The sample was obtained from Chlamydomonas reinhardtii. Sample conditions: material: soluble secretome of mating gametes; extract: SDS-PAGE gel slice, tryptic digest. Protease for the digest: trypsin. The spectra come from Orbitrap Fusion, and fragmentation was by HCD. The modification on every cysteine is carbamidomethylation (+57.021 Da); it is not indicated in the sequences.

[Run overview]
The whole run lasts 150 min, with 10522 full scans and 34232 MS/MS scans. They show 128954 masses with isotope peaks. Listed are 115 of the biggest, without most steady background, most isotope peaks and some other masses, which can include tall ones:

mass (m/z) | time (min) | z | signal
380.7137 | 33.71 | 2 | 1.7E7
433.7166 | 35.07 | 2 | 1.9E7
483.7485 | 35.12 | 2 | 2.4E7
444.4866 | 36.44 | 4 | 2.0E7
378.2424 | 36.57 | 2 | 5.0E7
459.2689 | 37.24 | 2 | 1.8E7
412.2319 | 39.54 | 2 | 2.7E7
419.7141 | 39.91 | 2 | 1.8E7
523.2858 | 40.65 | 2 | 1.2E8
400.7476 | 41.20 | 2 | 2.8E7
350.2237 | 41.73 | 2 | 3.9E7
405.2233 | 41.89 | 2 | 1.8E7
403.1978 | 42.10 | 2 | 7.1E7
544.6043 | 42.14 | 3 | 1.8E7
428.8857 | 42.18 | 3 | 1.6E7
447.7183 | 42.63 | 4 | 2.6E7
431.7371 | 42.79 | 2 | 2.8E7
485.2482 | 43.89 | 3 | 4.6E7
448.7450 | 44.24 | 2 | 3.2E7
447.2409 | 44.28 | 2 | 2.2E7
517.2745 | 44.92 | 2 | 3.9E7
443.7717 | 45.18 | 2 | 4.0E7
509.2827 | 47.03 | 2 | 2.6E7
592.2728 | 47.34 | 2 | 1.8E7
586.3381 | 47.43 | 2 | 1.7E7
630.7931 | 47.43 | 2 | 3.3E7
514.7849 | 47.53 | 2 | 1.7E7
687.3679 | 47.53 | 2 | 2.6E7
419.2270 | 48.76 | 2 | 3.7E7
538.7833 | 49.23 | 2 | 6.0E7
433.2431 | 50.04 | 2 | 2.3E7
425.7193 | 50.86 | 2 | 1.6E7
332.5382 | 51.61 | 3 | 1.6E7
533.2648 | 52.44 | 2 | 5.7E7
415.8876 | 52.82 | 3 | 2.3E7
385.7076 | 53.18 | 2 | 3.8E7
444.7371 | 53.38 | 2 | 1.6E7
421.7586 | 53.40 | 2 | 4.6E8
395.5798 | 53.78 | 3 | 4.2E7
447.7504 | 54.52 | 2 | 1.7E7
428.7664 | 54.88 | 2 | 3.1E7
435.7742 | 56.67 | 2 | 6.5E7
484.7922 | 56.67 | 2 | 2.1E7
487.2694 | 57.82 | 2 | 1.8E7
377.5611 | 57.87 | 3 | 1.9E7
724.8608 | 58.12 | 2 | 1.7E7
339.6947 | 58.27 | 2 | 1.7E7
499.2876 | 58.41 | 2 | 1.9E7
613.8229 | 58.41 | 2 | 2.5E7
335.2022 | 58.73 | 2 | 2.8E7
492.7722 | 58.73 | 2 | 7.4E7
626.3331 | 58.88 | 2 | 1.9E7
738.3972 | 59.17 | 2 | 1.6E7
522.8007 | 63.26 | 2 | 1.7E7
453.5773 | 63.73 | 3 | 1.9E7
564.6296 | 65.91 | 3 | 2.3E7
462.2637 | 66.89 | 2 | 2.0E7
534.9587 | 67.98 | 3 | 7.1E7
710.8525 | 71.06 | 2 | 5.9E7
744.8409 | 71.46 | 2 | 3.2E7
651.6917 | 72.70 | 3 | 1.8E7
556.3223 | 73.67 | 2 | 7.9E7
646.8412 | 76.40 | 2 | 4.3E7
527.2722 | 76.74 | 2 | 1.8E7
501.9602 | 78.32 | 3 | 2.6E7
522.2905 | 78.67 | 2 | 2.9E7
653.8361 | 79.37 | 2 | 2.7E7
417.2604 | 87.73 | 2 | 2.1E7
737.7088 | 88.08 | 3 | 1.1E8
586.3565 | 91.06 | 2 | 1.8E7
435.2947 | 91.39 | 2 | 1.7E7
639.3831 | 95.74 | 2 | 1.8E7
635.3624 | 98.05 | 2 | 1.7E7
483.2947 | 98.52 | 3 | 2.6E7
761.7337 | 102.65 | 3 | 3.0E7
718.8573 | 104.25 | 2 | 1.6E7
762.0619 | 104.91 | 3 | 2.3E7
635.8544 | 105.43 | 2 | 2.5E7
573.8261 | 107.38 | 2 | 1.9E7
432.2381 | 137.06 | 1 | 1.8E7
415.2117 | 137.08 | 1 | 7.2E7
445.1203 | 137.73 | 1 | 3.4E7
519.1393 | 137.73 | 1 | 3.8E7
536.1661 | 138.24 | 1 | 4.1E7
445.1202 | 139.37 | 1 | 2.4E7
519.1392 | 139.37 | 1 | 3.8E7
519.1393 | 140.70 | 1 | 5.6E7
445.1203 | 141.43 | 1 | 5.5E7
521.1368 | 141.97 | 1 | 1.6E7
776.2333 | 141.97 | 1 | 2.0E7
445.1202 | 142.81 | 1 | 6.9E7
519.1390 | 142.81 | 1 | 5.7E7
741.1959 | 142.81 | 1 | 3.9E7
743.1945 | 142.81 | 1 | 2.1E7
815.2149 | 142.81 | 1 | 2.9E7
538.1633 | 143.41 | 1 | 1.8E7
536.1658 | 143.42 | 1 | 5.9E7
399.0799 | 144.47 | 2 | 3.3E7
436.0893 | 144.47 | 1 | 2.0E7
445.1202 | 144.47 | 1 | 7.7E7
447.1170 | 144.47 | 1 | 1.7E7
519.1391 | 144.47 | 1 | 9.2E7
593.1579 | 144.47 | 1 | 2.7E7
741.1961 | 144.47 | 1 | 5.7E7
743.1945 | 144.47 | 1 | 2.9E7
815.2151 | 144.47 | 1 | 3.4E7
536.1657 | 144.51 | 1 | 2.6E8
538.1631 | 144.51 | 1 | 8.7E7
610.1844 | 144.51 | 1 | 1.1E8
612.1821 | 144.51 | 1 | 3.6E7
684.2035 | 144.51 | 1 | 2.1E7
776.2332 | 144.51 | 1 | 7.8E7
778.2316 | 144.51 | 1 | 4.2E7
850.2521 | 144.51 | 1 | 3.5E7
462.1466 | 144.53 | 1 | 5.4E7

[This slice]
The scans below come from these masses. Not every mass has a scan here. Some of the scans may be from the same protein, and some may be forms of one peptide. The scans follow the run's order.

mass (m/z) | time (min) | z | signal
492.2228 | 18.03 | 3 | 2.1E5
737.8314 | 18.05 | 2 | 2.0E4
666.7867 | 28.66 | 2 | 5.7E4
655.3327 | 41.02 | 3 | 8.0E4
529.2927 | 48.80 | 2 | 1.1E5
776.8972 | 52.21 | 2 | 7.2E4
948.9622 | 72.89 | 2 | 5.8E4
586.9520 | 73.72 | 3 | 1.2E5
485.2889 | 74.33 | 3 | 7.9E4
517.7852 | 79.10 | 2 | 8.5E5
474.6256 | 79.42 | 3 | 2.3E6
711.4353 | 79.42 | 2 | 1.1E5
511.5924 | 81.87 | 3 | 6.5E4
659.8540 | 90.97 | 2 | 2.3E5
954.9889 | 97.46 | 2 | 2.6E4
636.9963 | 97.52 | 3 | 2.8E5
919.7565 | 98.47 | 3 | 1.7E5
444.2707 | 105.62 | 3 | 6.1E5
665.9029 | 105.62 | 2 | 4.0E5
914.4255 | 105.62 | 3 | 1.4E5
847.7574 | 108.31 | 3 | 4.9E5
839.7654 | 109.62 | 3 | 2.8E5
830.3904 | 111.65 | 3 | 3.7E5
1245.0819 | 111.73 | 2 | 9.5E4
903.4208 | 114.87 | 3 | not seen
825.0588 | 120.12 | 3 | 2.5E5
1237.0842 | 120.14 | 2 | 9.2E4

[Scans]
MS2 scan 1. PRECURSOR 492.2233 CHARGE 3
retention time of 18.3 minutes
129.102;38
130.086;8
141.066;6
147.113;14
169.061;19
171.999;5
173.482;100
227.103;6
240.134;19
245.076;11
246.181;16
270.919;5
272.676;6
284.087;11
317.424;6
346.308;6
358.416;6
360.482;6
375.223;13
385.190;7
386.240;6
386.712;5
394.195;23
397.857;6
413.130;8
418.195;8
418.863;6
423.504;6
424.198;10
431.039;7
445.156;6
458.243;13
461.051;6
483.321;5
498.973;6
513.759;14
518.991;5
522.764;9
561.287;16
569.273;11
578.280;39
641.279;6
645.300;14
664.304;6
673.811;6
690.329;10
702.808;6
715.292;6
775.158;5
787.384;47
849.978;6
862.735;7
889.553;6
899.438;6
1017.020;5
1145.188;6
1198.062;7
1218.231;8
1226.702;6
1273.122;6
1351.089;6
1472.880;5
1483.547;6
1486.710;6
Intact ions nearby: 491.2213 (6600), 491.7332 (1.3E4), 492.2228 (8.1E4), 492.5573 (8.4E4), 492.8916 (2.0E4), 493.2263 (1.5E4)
Fragment matches: y1-H2O at 129.10 | y1-NH3 at 130.09 | y1 at 147.11 | b2-H2O at 169.06 | y2 at 246.18 | b3-H2O at 284.09 | y3 at 375.22 | y7-H2O++ at 385.19 | y7++ at 394.20 | b4-H2O at 413.13 | internal-EGEE at 445.16 | y8++ at 458.24 | y9-H2O++ at 513.76 | y9++ at 522.76 | y5 at 561.29 | y10-H2O++ at 578.28 | internal-PEGEEV at 641.28 | y12-H2O++ at 664.30 | y6 at 690.33 | y7 at 787.38
Likeliest peptide: EGDEEKPEGEEVK, 0.99

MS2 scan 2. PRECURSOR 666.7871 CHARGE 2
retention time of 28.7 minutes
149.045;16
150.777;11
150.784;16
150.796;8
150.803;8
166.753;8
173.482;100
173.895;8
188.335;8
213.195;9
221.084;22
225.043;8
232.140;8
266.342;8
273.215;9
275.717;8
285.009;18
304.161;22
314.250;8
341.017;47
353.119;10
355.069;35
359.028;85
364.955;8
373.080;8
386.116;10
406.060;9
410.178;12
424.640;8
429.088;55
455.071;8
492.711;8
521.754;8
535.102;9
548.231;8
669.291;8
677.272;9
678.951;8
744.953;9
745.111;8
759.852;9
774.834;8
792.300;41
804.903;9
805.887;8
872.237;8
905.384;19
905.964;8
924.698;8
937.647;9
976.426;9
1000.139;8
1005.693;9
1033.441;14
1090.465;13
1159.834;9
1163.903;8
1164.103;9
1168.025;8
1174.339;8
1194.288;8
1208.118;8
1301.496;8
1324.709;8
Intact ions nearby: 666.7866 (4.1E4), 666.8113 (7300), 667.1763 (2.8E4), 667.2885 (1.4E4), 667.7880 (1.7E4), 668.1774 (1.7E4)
Fragment matches: y2 at 304.16 | b7-H2O at 410.18 | y4 at 548.23 | y5 at 677.27 | y6 at 792.30 | y7 at 905.38 | y8 at 976.43 | y9 at 1033.44 | y10 at 1090.47
Likeliest peptide: GAGGGGALDEEDER, 0.99

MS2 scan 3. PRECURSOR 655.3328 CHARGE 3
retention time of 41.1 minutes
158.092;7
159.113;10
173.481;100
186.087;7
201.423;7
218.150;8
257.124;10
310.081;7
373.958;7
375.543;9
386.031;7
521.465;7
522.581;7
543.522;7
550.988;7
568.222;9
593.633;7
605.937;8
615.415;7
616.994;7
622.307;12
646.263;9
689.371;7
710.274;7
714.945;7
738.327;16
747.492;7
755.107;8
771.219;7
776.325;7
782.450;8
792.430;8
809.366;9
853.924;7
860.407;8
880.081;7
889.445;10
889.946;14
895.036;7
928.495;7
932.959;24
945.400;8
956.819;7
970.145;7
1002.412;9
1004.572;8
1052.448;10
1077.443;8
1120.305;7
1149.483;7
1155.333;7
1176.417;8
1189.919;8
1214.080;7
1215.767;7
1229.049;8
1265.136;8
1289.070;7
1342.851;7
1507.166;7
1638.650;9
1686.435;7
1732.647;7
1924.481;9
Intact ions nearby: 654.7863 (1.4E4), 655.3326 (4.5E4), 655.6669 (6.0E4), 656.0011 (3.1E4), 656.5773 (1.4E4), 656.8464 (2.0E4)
Fragment matches: y3++ at 159.11 | y2 at 218.15 | y17+++ at 622.31 | y7 at 782.45 | y15++ at 853.92 | y16++ at 889.45 | y16++ isotope at 889.95 | y17++ at 932.96
Likeliest peptide: VSAESNHLSQEQLHSVAK, 0.90

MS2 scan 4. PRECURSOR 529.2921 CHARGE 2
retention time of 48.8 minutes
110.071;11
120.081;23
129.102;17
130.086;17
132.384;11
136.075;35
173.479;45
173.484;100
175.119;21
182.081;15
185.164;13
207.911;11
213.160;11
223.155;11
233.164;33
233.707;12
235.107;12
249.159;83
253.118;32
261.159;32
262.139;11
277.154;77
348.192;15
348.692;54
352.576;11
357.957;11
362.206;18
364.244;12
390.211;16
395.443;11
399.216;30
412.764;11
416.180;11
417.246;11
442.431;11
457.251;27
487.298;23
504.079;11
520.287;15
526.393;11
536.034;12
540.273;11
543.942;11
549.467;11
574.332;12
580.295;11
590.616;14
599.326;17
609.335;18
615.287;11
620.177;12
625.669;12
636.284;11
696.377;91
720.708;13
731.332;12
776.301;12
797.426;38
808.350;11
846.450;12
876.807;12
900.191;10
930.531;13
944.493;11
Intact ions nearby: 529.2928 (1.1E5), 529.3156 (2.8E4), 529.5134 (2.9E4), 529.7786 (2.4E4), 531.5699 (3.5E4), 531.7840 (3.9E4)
Fragment matches: imm. F at 120.08 | y1 at 175.12 | a2 at 233.16 | b2 at 261.16 | y8++ at 348.69 | b3 at 362.21 | y9-H2O++ at 390.21 | y9++ at 399.22 | y5 at 457.25 | precursor-H2O++ at 520.29 | y7 at 599.33 | y8 at 696.38 | y9 at 797.43 | y10 at 944.49
Likeliest peptide: IFTPAAGGAPR, 0.99

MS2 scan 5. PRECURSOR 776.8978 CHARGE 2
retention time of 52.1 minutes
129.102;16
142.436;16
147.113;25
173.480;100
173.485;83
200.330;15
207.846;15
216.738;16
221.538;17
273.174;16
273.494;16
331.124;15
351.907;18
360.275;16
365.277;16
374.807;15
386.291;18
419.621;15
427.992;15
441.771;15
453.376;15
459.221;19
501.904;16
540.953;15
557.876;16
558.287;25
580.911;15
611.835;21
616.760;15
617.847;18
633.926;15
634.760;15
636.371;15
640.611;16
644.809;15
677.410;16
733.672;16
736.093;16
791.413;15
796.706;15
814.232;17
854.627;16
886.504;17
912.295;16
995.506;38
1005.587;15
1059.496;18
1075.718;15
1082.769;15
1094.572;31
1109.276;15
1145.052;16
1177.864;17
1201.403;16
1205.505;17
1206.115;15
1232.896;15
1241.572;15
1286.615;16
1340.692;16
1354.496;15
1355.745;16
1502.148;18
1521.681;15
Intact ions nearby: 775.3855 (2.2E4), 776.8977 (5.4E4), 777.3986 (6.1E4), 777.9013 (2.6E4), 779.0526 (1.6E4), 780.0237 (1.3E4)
Fragment matches: y1-H2O at 129.10 | y1 at 147.11 | b3 at 331.12 | b4 at 459.22 | b5 at 558.29 | y11++ at 611.84 | y6 at 636.37 | y9 at 995.51 | b10 at 1059.50 | y10 at 1094.57
Likeliest peptide: TNDKVTEEAAYAIK, 0.90

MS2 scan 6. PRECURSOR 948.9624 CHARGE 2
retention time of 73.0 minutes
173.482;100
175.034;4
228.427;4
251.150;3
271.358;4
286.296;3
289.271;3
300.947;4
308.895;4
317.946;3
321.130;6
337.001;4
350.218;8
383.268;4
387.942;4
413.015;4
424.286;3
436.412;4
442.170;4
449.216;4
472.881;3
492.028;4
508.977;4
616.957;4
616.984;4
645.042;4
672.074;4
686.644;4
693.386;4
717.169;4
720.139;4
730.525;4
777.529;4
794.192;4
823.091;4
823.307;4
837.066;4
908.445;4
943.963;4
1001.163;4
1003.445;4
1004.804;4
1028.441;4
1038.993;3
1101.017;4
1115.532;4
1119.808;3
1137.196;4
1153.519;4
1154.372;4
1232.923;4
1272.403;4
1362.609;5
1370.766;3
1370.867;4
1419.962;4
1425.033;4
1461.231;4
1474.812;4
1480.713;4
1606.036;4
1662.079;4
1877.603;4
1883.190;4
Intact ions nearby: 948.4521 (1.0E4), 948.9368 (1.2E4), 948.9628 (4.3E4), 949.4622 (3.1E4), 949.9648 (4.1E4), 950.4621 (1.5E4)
Fragment matches: b2 at 251.15 | b3 at 350.22 | y12 at 1362.61
Likeliest peptide: IHVANPVVDLDGDEM[Oxidation]TR, 0.60

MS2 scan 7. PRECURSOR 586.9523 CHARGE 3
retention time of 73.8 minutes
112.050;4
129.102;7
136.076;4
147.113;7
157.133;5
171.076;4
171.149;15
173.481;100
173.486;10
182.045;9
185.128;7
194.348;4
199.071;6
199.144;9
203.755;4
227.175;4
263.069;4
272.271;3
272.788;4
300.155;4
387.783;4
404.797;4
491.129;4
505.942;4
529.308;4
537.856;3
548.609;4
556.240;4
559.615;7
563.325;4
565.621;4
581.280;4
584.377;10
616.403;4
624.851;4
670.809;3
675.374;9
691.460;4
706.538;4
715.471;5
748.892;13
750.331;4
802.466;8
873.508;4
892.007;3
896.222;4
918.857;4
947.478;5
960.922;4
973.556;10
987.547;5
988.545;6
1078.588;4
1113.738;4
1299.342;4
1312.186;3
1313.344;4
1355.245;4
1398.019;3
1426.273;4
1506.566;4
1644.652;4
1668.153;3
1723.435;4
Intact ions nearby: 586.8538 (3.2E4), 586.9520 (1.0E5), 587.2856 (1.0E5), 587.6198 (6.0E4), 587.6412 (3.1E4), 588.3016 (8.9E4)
Fragment matches: y1-H2O at 129.10 | y1 at 147.11 | b2-CH4SO at 199.07 | b2 at 263.07 | y14+++ at 548.61 | precursor-CH4SO+++ at 565.62 | precursor-NH3+++ at 581.28 | y5 at 584.38 | y11++ at 624.85 | y12++ at 675.37 | y13++ at 748.89 | b13++ at 750.33 | y9 at 1078.59
Likeliest peptide: DM[Oxidation]M[Oxidation]TGLELDHPNIIK, 0.90

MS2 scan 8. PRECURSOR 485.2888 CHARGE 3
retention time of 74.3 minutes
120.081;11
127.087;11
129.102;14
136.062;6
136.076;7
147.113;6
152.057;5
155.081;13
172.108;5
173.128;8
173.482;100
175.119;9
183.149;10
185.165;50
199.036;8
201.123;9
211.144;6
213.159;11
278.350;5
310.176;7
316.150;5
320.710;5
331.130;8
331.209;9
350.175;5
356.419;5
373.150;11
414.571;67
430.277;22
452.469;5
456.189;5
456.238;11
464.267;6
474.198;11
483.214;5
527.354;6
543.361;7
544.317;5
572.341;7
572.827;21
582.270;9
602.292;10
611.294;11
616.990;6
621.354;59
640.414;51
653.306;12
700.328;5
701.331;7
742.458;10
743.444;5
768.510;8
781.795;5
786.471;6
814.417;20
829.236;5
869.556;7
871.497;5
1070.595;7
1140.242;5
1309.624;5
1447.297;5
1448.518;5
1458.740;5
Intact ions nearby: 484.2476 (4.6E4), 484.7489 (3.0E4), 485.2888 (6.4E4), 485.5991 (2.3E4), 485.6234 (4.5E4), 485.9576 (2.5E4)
Fragment matches: y1 at 175.12 | a2 at 185.17 | b2 at 213.16 | y6++ at 320.71 | y3 at 331.21 | internal-PGW[Dioxidation] at 373.15 | y11+++ at 414.57 | y4 at 430.28 | internal-PGW[Dioxidation]T at 474.20 | y5 at 543.36 | y9++ at 544.32 | y10++ at 572.83 | internal-PGW[Dioxidation]TK at 602.29 | y11++ at 621.35 | y6 at 640.41 | y7 at 768.51 | y8 at 869.56 | y9-NH3 at 1070.60
Likeliest peptide: LVPGW[Dioxidation]TKPIVVGR, 0.90

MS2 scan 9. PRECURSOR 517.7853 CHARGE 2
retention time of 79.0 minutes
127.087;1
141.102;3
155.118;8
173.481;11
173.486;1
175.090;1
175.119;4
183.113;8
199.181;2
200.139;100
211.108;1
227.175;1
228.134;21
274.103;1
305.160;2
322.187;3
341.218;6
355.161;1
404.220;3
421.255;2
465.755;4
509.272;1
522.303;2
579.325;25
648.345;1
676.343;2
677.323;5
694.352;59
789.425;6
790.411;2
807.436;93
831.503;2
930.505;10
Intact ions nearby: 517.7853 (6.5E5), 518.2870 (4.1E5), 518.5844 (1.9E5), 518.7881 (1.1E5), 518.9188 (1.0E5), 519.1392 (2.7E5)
Fragment matches: y1 at 175.12 | internal-IL-CO at 199.18 | a2 at 200.14 | b2-NH3 at 211.11 | internal-IL at 227.18 | b2 at 228.13 | internal-N[Deamidated]GT at 274.10 | y2-NH3 at 305.16 | y2 at 322.19 | b3 at 341.22 | y7++ at 404.22 | y3 at 421.26 | precursor-NH3++ at 509.27 | y4 at 522.30 | y5 at 579.33 | y6-H2O at 676.34 | y6-NH3 at 677.32 | y6 at 694.35 | y7-H2O at 789.43 | y7-NH3 at 790.41 | y7 at 807.44
Likeliest peptide: NILN[Deamidated]GTVFR, 0.99

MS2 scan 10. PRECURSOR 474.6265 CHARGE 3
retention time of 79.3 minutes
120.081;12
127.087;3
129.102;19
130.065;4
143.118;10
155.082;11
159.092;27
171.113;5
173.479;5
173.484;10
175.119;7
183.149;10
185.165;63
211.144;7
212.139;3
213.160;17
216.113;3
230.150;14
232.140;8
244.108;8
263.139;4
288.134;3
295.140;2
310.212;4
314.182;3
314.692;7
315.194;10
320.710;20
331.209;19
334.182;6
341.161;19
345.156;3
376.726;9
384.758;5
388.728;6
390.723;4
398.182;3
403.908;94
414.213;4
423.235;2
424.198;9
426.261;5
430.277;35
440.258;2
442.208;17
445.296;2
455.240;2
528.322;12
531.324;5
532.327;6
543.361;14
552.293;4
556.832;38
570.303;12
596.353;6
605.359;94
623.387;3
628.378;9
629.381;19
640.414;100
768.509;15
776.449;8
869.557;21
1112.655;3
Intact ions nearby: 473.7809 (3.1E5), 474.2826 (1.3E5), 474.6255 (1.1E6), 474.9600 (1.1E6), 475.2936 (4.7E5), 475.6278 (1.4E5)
Against scan 8, this peptide measures about 31.99 Da lighter. Recurring here: scan 8's y1, y3, y4, y5, y6, y6++, y7 and y8. Shifted by that mass, divided by the ion's charge: that scan's y9++ to 528.32, y10++ to 556.83, y11++ to 605.36, y11+++ to 403.91.
Fragment matches: internal-PG-CO at 127.09 | internal-PG at 155.08 | imm. W at 159.09 | y1 at 175.12 | internal-PI-CO at 183.15 | a2 at 185.17 | internal-PI at 211.14 | internal-TK-H2O at 212.14 | b2 at 213.16 | internal-GW-CO at 216.11 | internal-TK at 230.15 | y2 at 232.14 | internal-GW at 244.11 | internal-WT at 288.13 | b3 at 310.21 | y3-NH3 at 314.18 | y6++ at 320.71 | y3 at 331.21 | internal-PGW at 341.16 | internal-GWT at 345.16 | y7++ at 384.76 | y11+++ at 403.91 | y4 at 430.28 | b8++ at 440.26 | internal-PGWT at 442.21 | y9++ at 528.32 | y5 at 543.36 | y10++ at 556.83 | internal-PGWTK at 570.30 | y11-H2O++ at 596.35 | y11++ at 605.36 | y6-NH3 at 623.39 | y6 at 640.41 | y7 at 768.51 | y8 at 869.56 | y10 at 1112.66
Likeliest peptide: LVPGWTKPIVVGR, 0.99

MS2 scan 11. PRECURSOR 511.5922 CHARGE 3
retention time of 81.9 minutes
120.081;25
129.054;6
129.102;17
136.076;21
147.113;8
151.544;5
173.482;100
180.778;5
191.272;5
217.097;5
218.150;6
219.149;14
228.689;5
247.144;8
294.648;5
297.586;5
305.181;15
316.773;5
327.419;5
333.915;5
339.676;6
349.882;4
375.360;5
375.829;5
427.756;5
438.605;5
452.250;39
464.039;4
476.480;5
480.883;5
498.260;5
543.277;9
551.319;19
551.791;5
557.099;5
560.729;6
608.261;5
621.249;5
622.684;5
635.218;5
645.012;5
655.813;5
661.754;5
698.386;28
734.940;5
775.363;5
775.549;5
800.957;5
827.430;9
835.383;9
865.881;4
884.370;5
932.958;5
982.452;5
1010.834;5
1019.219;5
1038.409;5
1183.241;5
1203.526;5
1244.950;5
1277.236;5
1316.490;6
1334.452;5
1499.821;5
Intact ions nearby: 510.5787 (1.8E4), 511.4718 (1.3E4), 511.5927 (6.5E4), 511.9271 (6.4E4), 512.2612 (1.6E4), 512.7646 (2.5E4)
Fragment matches: imm. F at 120.08 | y1-H2O at 129.10 | imm. Y at 136.08 | y1 at 147.11 | y2 at 218.15 | y3 at 305.18 | y4 at 452.25 | b5 at 543.28 | y5 at 551.32 | y6 at 698.39 | y7 at 827.43 | b7 at 835.38 | b8 at 982.45
Likeliest peptide: LKGEDYEFVFSAK, 0.99

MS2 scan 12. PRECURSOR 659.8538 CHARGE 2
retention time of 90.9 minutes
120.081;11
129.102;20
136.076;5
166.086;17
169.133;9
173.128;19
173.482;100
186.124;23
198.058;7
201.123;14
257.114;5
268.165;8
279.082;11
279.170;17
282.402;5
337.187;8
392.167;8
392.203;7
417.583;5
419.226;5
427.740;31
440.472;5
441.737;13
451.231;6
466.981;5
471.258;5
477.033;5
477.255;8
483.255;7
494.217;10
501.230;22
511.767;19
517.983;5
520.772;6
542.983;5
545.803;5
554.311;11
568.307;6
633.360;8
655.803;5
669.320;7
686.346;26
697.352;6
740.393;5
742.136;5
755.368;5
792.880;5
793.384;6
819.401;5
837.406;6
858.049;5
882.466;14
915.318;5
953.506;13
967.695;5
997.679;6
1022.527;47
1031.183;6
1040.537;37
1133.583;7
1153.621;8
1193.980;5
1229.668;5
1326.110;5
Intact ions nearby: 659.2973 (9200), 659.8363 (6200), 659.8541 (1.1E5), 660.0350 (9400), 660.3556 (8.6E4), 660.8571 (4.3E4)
Fragment matches: imm. F at 120.08 | y1 at 166.09 | internal-SI-CO at 173.13 | b2 at 186.12 | internal-SI at 201.12 | internal-PVA at 268.17 | y2 at 279.17 | b8++ at 392.20 | y4-H2O at 419.23 | b9++ at 441.74 | b5 at 471.26 | b10++ at 477.26 | internal-PTSTN at 501.23 | b11-H2O++ at 511.77 | b11++ at 520.77 | b12-H2O++ at 568.31 | y6 at 633.36 | b7-NH3 at 669.32 | b7 at 686.35 | b9 at 882.47 | b10 at 953.51 | b11-H2O at 1022.53 | b11 at 1040.54 | y11 at 1133.58 | b12 at 1153.62
Likeliest peptide: GKPTSTNPVASIF, 0.99

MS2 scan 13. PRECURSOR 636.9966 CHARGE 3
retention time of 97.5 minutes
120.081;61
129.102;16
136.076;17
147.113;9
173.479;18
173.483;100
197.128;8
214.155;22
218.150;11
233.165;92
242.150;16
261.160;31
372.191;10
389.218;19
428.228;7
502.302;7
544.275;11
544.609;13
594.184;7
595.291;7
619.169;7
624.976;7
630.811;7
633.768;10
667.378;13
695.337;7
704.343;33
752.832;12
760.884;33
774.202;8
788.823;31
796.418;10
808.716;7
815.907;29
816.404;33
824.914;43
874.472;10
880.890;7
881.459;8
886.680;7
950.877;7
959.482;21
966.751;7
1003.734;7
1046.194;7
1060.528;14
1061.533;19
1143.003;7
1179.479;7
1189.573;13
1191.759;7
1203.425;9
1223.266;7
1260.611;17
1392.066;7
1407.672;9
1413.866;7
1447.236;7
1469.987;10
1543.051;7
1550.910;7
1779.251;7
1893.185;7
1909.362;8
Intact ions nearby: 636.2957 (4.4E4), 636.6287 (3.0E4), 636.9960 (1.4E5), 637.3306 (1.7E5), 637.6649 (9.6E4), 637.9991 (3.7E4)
Fragment matches: imm. F at 120.08 | y1-H2O at 129.10 | imm. Y at 136.08 | y1 at 147.11 | internal-LQ-CO at 214.16 | a2 at 233.17 | internal-LQ at 242.15 | b2 at 261.16 | b3-NH3 at 372.19 | b3 at 389.22 | b4 at 502.30 | y9++ at 595.29 | y10++ at 630.81 | y5 at 667.38 | y11-H2O++ at 695.34 | y11++ at 704.34 | y12++ at 760.88 | y6 at 796.42 | y13-H2O++ at 815.91 | y13-NH3++ at 816.40 | y13++ at 824.91 | y14++ at 881.46 | y7 at 959.48 | y8 at 1060.53 | y8 isotope at 1061.53 | y9 at 1189.57 | y10 at 1260.61 | y11 at 1407.67
Likeliest peptide: FLQIFAETYETQYKK, 0.99

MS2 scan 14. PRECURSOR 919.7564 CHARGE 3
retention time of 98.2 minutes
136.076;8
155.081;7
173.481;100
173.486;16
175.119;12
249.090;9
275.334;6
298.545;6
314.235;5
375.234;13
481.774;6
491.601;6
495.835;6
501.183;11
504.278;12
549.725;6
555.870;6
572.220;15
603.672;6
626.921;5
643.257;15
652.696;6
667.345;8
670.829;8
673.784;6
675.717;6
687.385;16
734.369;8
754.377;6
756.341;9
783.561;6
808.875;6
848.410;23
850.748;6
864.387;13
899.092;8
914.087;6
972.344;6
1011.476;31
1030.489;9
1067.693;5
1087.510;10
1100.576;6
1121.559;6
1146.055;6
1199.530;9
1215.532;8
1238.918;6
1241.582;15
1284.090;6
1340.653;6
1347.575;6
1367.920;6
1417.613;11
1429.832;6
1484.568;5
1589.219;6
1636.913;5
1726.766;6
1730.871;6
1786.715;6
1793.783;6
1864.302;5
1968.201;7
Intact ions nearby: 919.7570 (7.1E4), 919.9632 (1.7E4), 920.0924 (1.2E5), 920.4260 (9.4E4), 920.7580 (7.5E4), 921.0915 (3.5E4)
Fragment matches: imm. Y at 136.08 | y1 at 175.12 | y3 at 375.23 | b4 at 504.28 | b5 at 667.35 | b12++ at 670.83 | y11++ at 673.78 | y6 at 734.37 | b6 at 754.38 | y7 at 848.41 | y16++ at 864.39 | precursor-NH3+++ at 914.09 | y8 at 1011.48 | b8 at 1030.49 | b9 at 1087.51 | y10 at 1215.53 | b11 at 1241.58 | b12 at 1340.65 | y12 at 1417.61
Likeliest peptide: KFEVYSFEGPGVAMGM[Oxidation]YNTEESIR, 0.50; or KFEVYSFEGPGVAM[Oxidation]GMYNTEESIR, 0.50

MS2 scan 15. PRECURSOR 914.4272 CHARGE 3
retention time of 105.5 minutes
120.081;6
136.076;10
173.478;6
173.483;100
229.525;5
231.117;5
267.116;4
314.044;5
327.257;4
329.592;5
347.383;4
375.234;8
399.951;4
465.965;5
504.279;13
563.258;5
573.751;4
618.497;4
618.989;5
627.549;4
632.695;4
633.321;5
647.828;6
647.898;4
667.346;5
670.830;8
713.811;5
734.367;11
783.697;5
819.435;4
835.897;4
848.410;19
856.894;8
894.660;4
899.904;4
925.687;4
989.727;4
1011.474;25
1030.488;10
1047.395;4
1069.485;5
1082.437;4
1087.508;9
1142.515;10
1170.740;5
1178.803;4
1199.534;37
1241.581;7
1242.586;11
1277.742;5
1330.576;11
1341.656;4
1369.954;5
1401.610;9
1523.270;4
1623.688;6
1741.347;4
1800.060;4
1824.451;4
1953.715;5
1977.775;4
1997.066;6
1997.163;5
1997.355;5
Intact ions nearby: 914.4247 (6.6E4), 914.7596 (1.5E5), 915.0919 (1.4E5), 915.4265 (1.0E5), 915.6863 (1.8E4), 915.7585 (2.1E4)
Fragment matches: imm. F at 120.08 | imm. Y at 136.08 | y3 at 375.23 | b4 at 504.28 | y5 at 633.32 | b5 at 667.35 | b12++ at 670.83 | y6 at 734.37 | y7 at 848.41 | b16-H2O++ at 856.89 | y8 at 1011.47 | b8 at 1030.49 | b9 at 1087.51 | y9 at 1142.52 | y10 at 1199.53 | b11 at 1241.58 | y11 at 1330.58 | y12 at 1401.61
Likeliest peptide: KFEVYSFEGPGVAMGMYNTEESIR, 0.99

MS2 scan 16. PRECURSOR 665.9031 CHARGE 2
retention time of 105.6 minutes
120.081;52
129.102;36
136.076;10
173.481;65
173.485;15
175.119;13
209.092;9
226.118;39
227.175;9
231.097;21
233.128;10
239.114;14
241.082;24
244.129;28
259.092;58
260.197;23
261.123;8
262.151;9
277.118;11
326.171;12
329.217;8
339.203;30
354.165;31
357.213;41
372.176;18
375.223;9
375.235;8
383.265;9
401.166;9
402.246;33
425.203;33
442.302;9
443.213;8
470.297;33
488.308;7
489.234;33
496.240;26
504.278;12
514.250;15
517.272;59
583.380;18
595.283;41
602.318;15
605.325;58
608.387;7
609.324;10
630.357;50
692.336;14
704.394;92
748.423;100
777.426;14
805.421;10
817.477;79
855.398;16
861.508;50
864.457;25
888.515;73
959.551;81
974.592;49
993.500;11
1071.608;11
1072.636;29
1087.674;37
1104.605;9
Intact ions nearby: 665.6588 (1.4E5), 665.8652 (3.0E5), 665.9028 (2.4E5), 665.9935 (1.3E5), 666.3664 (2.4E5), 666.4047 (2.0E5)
Fragment matches: y1-H2O at 129.10 | imm. Y at 136.08 | b2-H2O at 226.12 | b2 at 244.13 | y2 at 260.20 | a3 at 329.22 | b3-H2O at 339.20 | b3 at 357.21 | y3 at 375.22 | a4 at 442.30 | b4 at 470.30 | y4 at 488.31 | internal-PYLD at 489.23 | b5 at 583.38 | internal-PYLDL at 602.32 | y10++ at 608.39 | y6 at 748.42 | y7 at 861.51 | y8 at 974.59 | b9 at 1071.61 | y9 at 1087.67
Likeliest peptide: DKLILPYLDLK, 0.99
Probably mixed in: EEIAALVTELSR/2 at m/z 665.86, with y1 at 175.12 | b2 at 259.09 | y2 at 262.15 | b3 at 372.18 | y3 at 375.24 | b4 at 443.21 | y4 at 504.28 | b5 at 514.25 | y5 at 605.33 | y6 at 704.39 | y7 at 817.48 | y8 at 888.52 | y9 at 959.55 | y10 at 1072.64

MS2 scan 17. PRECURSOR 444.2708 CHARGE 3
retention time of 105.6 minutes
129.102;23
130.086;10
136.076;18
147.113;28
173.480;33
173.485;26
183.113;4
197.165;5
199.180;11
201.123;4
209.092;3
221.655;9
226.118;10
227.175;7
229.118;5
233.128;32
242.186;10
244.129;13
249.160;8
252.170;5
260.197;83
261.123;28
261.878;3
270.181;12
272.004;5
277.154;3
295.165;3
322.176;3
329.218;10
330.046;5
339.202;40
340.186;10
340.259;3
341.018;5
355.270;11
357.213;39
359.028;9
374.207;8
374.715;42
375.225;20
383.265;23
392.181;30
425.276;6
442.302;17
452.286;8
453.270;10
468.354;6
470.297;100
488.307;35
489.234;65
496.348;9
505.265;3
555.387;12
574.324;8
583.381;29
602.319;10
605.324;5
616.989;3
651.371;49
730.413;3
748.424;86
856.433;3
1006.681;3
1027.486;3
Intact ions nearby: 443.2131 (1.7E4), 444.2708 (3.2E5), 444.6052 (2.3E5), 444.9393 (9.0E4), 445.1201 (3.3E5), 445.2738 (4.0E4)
Same neutral mass as scan 16, in a different charge state and at about the same time. The peaks in common include scan 16's b2, b3, b4, b5, y2, y3, y4 and y6.
Fragment matches: y1-H2O at 129.10 | y1-NH3 at 130.09 | imm. Y at 136.08 | y1 at 147.11 | internal-LI-CO at 199.18 | internal-LD-CO at 201.12 | b2-H2O at 226.12 | internal-LI at 227.18 | internal-LD at 229.12 | internal-PY-CO at 233.13 | y2-H2O at 242.19 | b2 at 244.13 | internal-YL-CO at 249.16 | y2 at 260.20 | internal-PY at 261.12 | internal-YL at 277.15 | a3 at 329.22 | b3-H2O at 339.20 | b3-NH3 at 340.19 | internal-LIL at 340.26 | internal-KLI at 355.27 | b3 at 357.21 | internal-LPY at 374.21 | y6++ at 374.72 | y3 at 375.23 | internal-YLD at 392.18 | a4 at 442.30 | b4-H2O at 452.29 | b4-NH3 at 453.27 | internal-KLIL at 468.35 | b4 at 470.30 | y4 at 488.31 | internal-PYLD at 489.23 | internal-YLDL at 505.27 | a5 at 555.39 | b5 at 583.38 | internal-PYLDL at 602.32 | y5 at 651.37 | y6-H2O at 730.41 | y6 at 748.42
Likeliest peptide: DKLILPYLDLK, 0.99

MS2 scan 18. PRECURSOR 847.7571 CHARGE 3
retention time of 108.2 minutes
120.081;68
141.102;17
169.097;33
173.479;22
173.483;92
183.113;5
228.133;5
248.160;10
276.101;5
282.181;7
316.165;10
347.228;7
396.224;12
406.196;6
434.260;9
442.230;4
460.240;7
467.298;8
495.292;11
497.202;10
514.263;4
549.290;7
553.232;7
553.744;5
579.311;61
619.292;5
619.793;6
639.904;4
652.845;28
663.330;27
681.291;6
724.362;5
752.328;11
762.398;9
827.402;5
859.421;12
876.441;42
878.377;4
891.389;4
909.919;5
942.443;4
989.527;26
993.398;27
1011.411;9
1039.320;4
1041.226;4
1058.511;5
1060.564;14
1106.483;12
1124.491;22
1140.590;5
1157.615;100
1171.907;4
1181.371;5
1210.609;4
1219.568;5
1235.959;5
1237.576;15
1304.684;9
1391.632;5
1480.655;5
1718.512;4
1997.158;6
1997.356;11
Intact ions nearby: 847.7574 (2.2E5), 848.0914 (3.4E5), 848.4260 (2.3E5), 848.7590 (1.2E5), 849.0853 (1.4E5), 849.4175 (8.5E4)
Fragment matches: no ion series assigned
Likeliest peptide: none found
Several fragments fit a peptide of similar m/z: LYEM[Oxidation]QANGSLLFPAINVNDSVTK/3 at m/z 847.43, with y2 at 248.16 | y3 at 347.23 | b3 at 406.20 | y4 at 434.26 | y5 at 549.29 | b4 at 553.23 | y6 at 663.33 | b5 at 681.29 | b6 at 752.33 | y7 at 762.40 | y8 at 876.44 | y9 at 989.53 | y10 at 1060.56 | y11 at 1157.62 | y12 at 1304.68

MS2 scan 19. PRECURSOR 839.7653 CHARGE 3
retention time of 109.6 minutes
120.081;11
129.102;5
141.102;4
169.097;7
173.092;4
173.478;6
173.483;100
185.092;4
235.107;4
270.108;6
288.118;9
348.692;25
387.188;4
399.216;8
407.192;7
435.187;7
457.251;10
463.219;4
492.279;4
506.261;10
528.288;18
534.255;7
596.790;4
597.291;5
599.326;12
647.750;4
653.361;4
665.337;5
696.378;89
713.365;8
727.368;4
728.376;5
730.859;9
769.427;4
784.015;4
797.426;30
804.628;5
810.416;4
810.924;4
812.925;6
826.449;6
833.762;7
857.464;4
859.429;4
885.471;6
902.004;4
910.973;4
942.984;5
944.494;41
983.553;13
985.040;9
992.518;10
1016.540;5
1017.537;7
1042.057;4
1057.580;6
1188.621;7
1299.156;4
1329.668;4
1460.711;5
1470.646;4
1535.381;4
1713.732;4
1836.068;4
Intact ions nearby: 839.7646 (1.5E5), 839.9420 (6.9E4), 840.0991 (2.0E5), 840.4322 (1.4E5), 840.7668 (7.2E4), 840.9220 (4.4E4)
Compared with scan 4, the neutral mass is about 1459.70 Da heavier. The peaks in common include scan 4's y5, y7, y8, y8++, y9, y9++ and y10.
Fragment matches: imm. F at 120.08 | internal-PA-CO at 141.10 | internal-PA at 169.10 | b2 at 173.09 | b3-H2O at 270.11 | b3 at 288.12 | y8++ at 348.69 | y9++ at 399.22 | a4 at 407.19 | b4 at 435.19 | y5 at 457.25 | internal-TDFV at 463.22 | a5 at 506.26 | y6 at 528.29 | b5 at 534.26 | y7 at 599.33 | b13++ at 665.34 | y8 at 696.38 | b14++ at 730.86 | y9 at 797.43 | precursor-H2O+++ at 833.76 | y18++ at 885.47 | y19++ at 942.98 | y10 at 944.49 | y20++ at 992.52 | y21++ at 1042.06 | y11 at 1057.58 | y12 at 1188.62 | b13 at 1329.67 | b14 at 1460.71
Likeliest peptide: ATDFVVDGPGKLEMIFTPAAGGAPR, 0.99

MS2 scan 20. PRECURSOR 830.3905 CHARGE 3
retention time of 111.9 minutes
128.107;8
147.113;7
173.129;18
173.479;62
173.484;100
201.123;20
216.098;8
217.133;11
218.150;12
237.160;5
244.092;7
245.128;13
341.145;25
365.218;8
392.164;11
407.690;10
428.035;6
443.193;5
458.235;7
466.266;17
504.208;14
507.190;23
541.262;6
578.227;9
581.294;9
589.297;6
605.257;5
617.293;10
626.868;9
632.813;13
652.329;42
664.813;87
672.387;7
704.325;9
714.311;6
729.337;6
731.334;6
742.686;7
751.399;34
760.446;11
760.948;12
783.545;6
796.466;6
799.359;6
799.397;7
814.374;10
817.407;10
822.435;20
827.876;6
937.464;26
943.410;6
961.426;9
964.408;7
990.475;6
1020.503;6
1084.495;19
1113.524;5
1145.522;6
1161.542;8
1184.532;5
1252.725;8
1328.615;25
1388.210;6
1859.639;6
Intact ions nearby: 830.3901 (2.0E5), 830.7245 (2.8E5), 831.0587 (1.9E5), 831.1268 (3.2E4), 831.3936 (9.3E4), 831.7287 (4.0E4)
Fragment matches: y1 at 147.11 | a2 at 173.13 | b2 at 201.12 | internal-NT at 216.10 | internal-PF-CO at 217.13 | y2 at 218.15 | internal-DQ at 244.09 | internal-PF at 245.13 | internal-PDQ at 341.15 | y3 at 365.22 | internal-PFM[Oxidation] at 392.16 | y4 at 466.27 | internal-PDQY at 504.21 | internal-PFM[Oxidation]D at 507.19 | b5 at 541.26 | internal-PFM[Oxidation]DA at 578.23 | y5 at 581.29 | internal-PDQYL at 617.29 | y12-CH4SO++ at 632.81 | y6 at 652.33 | y12++ at 664.81 | b6 at 704.33 | y13++ at 729.34 | y19+++ at 731.33 | y7 at 751.40 | b7-H2O at 799.40 | b7 at 817.41 | y8 at 822.44 | y15-H2O++ at 827.88 | y9 at 937.46 | y10-CH4SO at 1020.50 | y10 at 1084.50 | b10 at 1161.54 | y12 at 1328.62
Likeliest peptide: VTPDQYLNTEPFM[Oxidation]DAVADTFAK, 0.99

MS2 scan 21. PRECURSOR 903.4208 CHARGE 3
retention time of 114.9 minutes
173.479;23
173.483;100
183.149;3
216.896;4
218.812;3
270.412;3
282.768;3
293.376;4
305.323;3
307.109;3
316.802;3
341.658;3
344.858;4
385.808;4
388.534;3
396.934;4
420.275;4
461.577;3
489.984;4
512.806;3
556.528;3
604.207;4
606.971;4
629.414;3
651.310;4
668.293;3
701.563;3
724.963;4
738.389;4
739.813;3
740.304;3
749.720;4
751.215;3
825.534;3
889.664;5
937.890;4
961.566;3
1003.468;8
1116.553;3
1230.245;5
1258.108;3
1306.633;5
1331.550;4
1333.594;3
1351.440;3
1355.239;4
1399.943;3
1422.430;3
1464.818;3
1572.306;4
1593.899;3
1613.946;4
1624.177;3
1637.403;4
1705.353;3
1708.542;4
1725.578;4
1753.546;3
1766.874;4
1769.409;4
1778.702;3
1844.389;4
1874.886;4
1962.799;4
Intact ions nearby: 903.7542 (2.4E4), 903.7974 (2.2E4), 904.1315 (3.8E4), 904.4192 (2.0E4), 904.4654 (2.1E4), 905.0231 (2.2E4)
Fragment matches: b12++ at 739.81 | y9 at 1003.47 | y10 at 1116.55
Likeliest peptide: QLDPQHCSNWPDLLADVVDEEAR picked at isotope +1, 0.60

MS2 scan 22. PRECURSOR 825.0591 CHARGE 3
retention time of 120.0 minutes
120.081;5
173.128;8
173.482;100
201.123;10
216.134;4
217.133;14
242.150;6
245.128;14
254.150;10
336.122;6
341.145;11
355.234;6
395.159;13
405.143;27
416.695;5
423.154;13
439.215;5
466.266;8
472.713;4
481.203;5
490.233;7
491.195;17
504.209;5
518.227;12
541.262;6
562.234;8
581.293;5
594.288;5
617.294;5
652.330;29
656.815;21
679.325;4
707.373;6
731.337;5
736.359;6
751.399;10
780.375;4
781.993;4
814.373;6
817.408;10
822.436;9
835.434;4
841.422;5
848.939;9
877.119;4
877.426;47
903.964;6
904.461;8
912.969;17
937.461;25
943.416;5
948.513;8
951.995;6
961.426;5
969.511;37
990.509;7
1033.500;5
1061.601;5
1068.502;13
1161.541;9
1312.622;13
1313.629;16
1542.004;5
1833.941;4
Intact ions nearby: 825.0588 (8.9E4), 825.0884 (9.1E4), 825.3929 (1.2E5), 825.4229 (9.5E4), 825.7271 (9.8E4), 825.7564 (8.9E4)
Against scan 20, the neutral mass is about 15.99 Da lighter. The peaks in common include that scan's b7, b10, y4, y5, y6, y7, y8 and y9. Shifted by that mass, divided by the ion's charge: scan 20's y10 to 1068.50, y12 to 1312.62, y12++ to 656.82.
Fragment matches: imm. F at 120.08 | a2 at 173.13 | b2 at 201.12 | internal-AVA at 242.15 | internal-PDQ at 341.15 | y4 at 466.27 | internal-PFMD at 491.20 | internal-PDQY at 504.21 | b5 at 541.26 | internal-PFMDA at 562.23 | y5 at 581.29 | internal-PDQYL at 617.29 | y6 at 652.33 | y12++ at 656.82 | internal-PDQYLN at 731.34 | y7 at 751.40 | b7 at 817.41 | y8 at 822.44 | y9 at 937.46 | y10 at 1068.50 | b10 at 1161.54 | y12 at 1312.62 | y12 isotope at 1313.63
Likeliest peptide: VTPDQYLNTEPFMDAVADTFAK, 0.99

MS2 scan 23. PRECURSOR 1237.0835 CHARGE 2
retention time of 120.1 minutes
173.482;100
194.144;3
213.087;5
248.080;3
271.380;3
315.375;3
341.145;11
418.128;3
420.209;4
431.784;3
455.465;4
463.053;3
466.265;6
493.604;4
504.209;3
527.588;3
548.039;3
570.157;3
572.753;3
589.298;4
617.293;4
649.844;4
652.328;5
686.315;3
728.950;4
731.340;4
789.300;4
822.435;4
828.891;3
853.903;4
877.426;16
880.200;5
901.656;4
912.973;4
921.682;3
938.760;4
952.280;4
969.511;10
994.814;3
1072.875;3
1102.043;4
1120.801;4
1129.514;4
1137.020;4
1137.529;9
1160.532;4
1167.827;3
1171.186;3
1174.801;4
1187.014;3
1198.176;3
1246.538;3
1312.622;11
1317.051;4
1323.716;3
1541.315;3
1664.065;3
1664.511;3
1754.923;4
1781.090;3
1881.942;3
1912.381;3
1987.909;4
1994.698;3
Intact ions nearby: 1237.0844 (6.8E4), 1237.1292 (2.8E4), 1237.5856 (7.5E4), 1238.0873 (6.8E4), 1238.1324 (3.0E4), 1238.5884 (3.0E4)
The same neutral mass as scan 22, at another charge and at about the same time. The peaks in common include scan 22's y4, y6, y8 and y12.
Fragment matches: y4 at 466.27 | y6 at 652.33 | b6-H2O at 686.32 | y8 at 822.44 | y20++ at 1137.02 | y20++ isotope at 1137.53 | y12 at 1312.62
Likeliest peptide: VTPDQYLNTEPFMDAVADTFAK, 0.90

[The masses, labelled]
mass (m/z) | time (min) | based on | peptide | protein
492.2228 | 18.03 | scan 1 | EGDEEKPEGEEVK | Hyaluronan/mRNA-binding protein domain-containing protein (A8J087)
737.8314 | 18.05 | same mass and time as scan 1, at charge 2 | EGDEEKPEGEEVK | Hyaluronan/mRNA-binding protein domain-containing protein (A8J087)
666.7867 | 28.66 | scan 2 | GAGGGGALDEEDER | Uncharacterized protein (A8J0D6)
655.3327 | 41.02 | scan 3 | VSAESNHLSQEQLHSVAK | non-specific serine/threonine protein kinase (A8INH4)
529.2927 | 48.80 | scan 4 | IFTPAAGGAPR | Isocitrate dehydrogenase [NADP] (A0A2K3DTT8)
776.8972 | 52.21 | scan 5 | TNDKVTEEAAYAIK | Isocitrate dehydrogenase [NADP] (A0A2K3DTT8)
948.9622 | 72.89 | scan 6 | IHVANPVVDLDGDEM[Oxidation]TR (uncertain) | Isocitrate dehydrogenase [NADP] (A0A2K3DTT8), if the peptide is right
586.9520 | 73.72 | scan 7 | DM[Oxidation]M[Oxidation]TGLELDHPNIIK | non-specific serine/threonine protein kinase (A8INH4)
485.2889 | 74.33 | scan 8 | LVPGW[Dioxidation]TKPIVVGR | Isocitrate dehydrogenase [NADP] (A0A2K3DTT8)
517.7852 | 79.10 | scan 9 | NILN[Deamidated]GTVFR | Isocitrate dehydrogenase [NADP] (A0A2K3DTT8)
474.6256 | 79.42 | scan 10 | LVPGWTKPIVVGR | Isocitrate dehydrogenase [NADP] (A0A2K3DTT8)
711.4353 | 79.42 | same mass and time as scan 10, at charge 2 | LVPGWTKPIVVGR | Isocitrate dehydrogenase [NADP] (A0A2K3DTT8)
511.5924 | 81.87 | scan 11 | LKGEDYEFVFSAK | non-specific serine/threonine protein kinase (A8INH4)
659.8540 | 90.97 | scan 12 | GKPTSTNPVASIF | Isocitrate dehydrogenase [NADP] (A0A2K3DTT8)
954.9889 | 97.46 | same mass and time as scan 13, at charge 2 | FLQIFAETYETQYKK | Isocitrate dehydrogenase [NADP] (A0A2K3DTT8)
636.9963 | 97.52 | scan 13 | FLQIFAETYETQYKK | Isocitrate dehydrogenase [NADP] (A0A2K3DTT8)
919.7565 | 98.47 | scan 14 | KFEVYSFEGPGVAMGM[Oxidation]YNTEESIR (site uncertain) | Isocitrate dehydrogenase [NADP] (A0A2K3DTT8)
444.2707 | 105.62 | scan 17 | DKLILPYLDLK | Isocitrate dehydrogenase [NADP] (A0A2K3DTT8)
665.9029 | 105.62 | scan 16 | DKLILPYLDLK | Isocitrate dehydrogenase [NADP] (A0A2K3DTT8)
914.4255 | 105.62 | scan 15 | KFEVYSFEGPGVAMGMYNTEESIR | Isocitrate dehydrogenase [NADP] (A0A2K3DTT8)
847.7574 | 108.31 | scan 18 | not assigned | -
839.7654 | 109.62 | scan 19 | ATDFVVDGPGKLEMIFTPAAGGAPR | Isocitrate dehydrogenase [NADP] (A0A2K3DTT8)
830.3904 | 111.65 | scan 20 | VTPDQYLNTEPFM[Oxidation]DAVADTFAK | Isocitrate dehydrogenase [NADP] (A0A2K3DTT8)
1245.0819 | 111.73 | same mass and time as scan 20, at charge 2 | VTPDQYLNTEPFM[Oxidation]DAVADTFAK | Isocitrate dehydrogenase [NADP] (A0A2K3DTT8)
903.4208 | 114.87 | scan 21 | QLDPQHCSNWPDLLADVVDEEAR picked at isotope +1 (uncertain) | non-specific serine/threonine protein kinase (A8INH4), if the peptide is right
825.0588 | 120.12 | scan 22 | VTPDQYLNTEPFMDAVADTFAK | Isocitrate dehydrogenase [NADP] (A0A2K3DTT8)
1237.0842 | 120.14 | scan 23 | VTPDQYLNTEPFMDAVADTFAK | Isocitrate dehydrogenase [NADP] (A0A2K3DTT8)

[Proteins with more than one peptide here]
- Scans 3, 7 and 11: 3 peptides of non-specific serine/threonine protein kinase (CHLRE_06g302800v5, A8INH4). These scans cover residues 61-93 and 323-335 of its 413 residues. Scan 21 may belong here too.
- Scans 4, 5, 8, 9, 10, 12, 13, 14, 15, 16, 17, 19, 20, 22 and 23: 10 peptides of Isocitrate dehydrogenase [NADP] (CHLRE_04g214500v5, A0A2K3DTT8). These scans cover residues 59-69, 83-96, 132-140, 151-163, 172-220, 253-267, 352-364 and 416-437 of its 443 residues. Scan 6 may belong here too.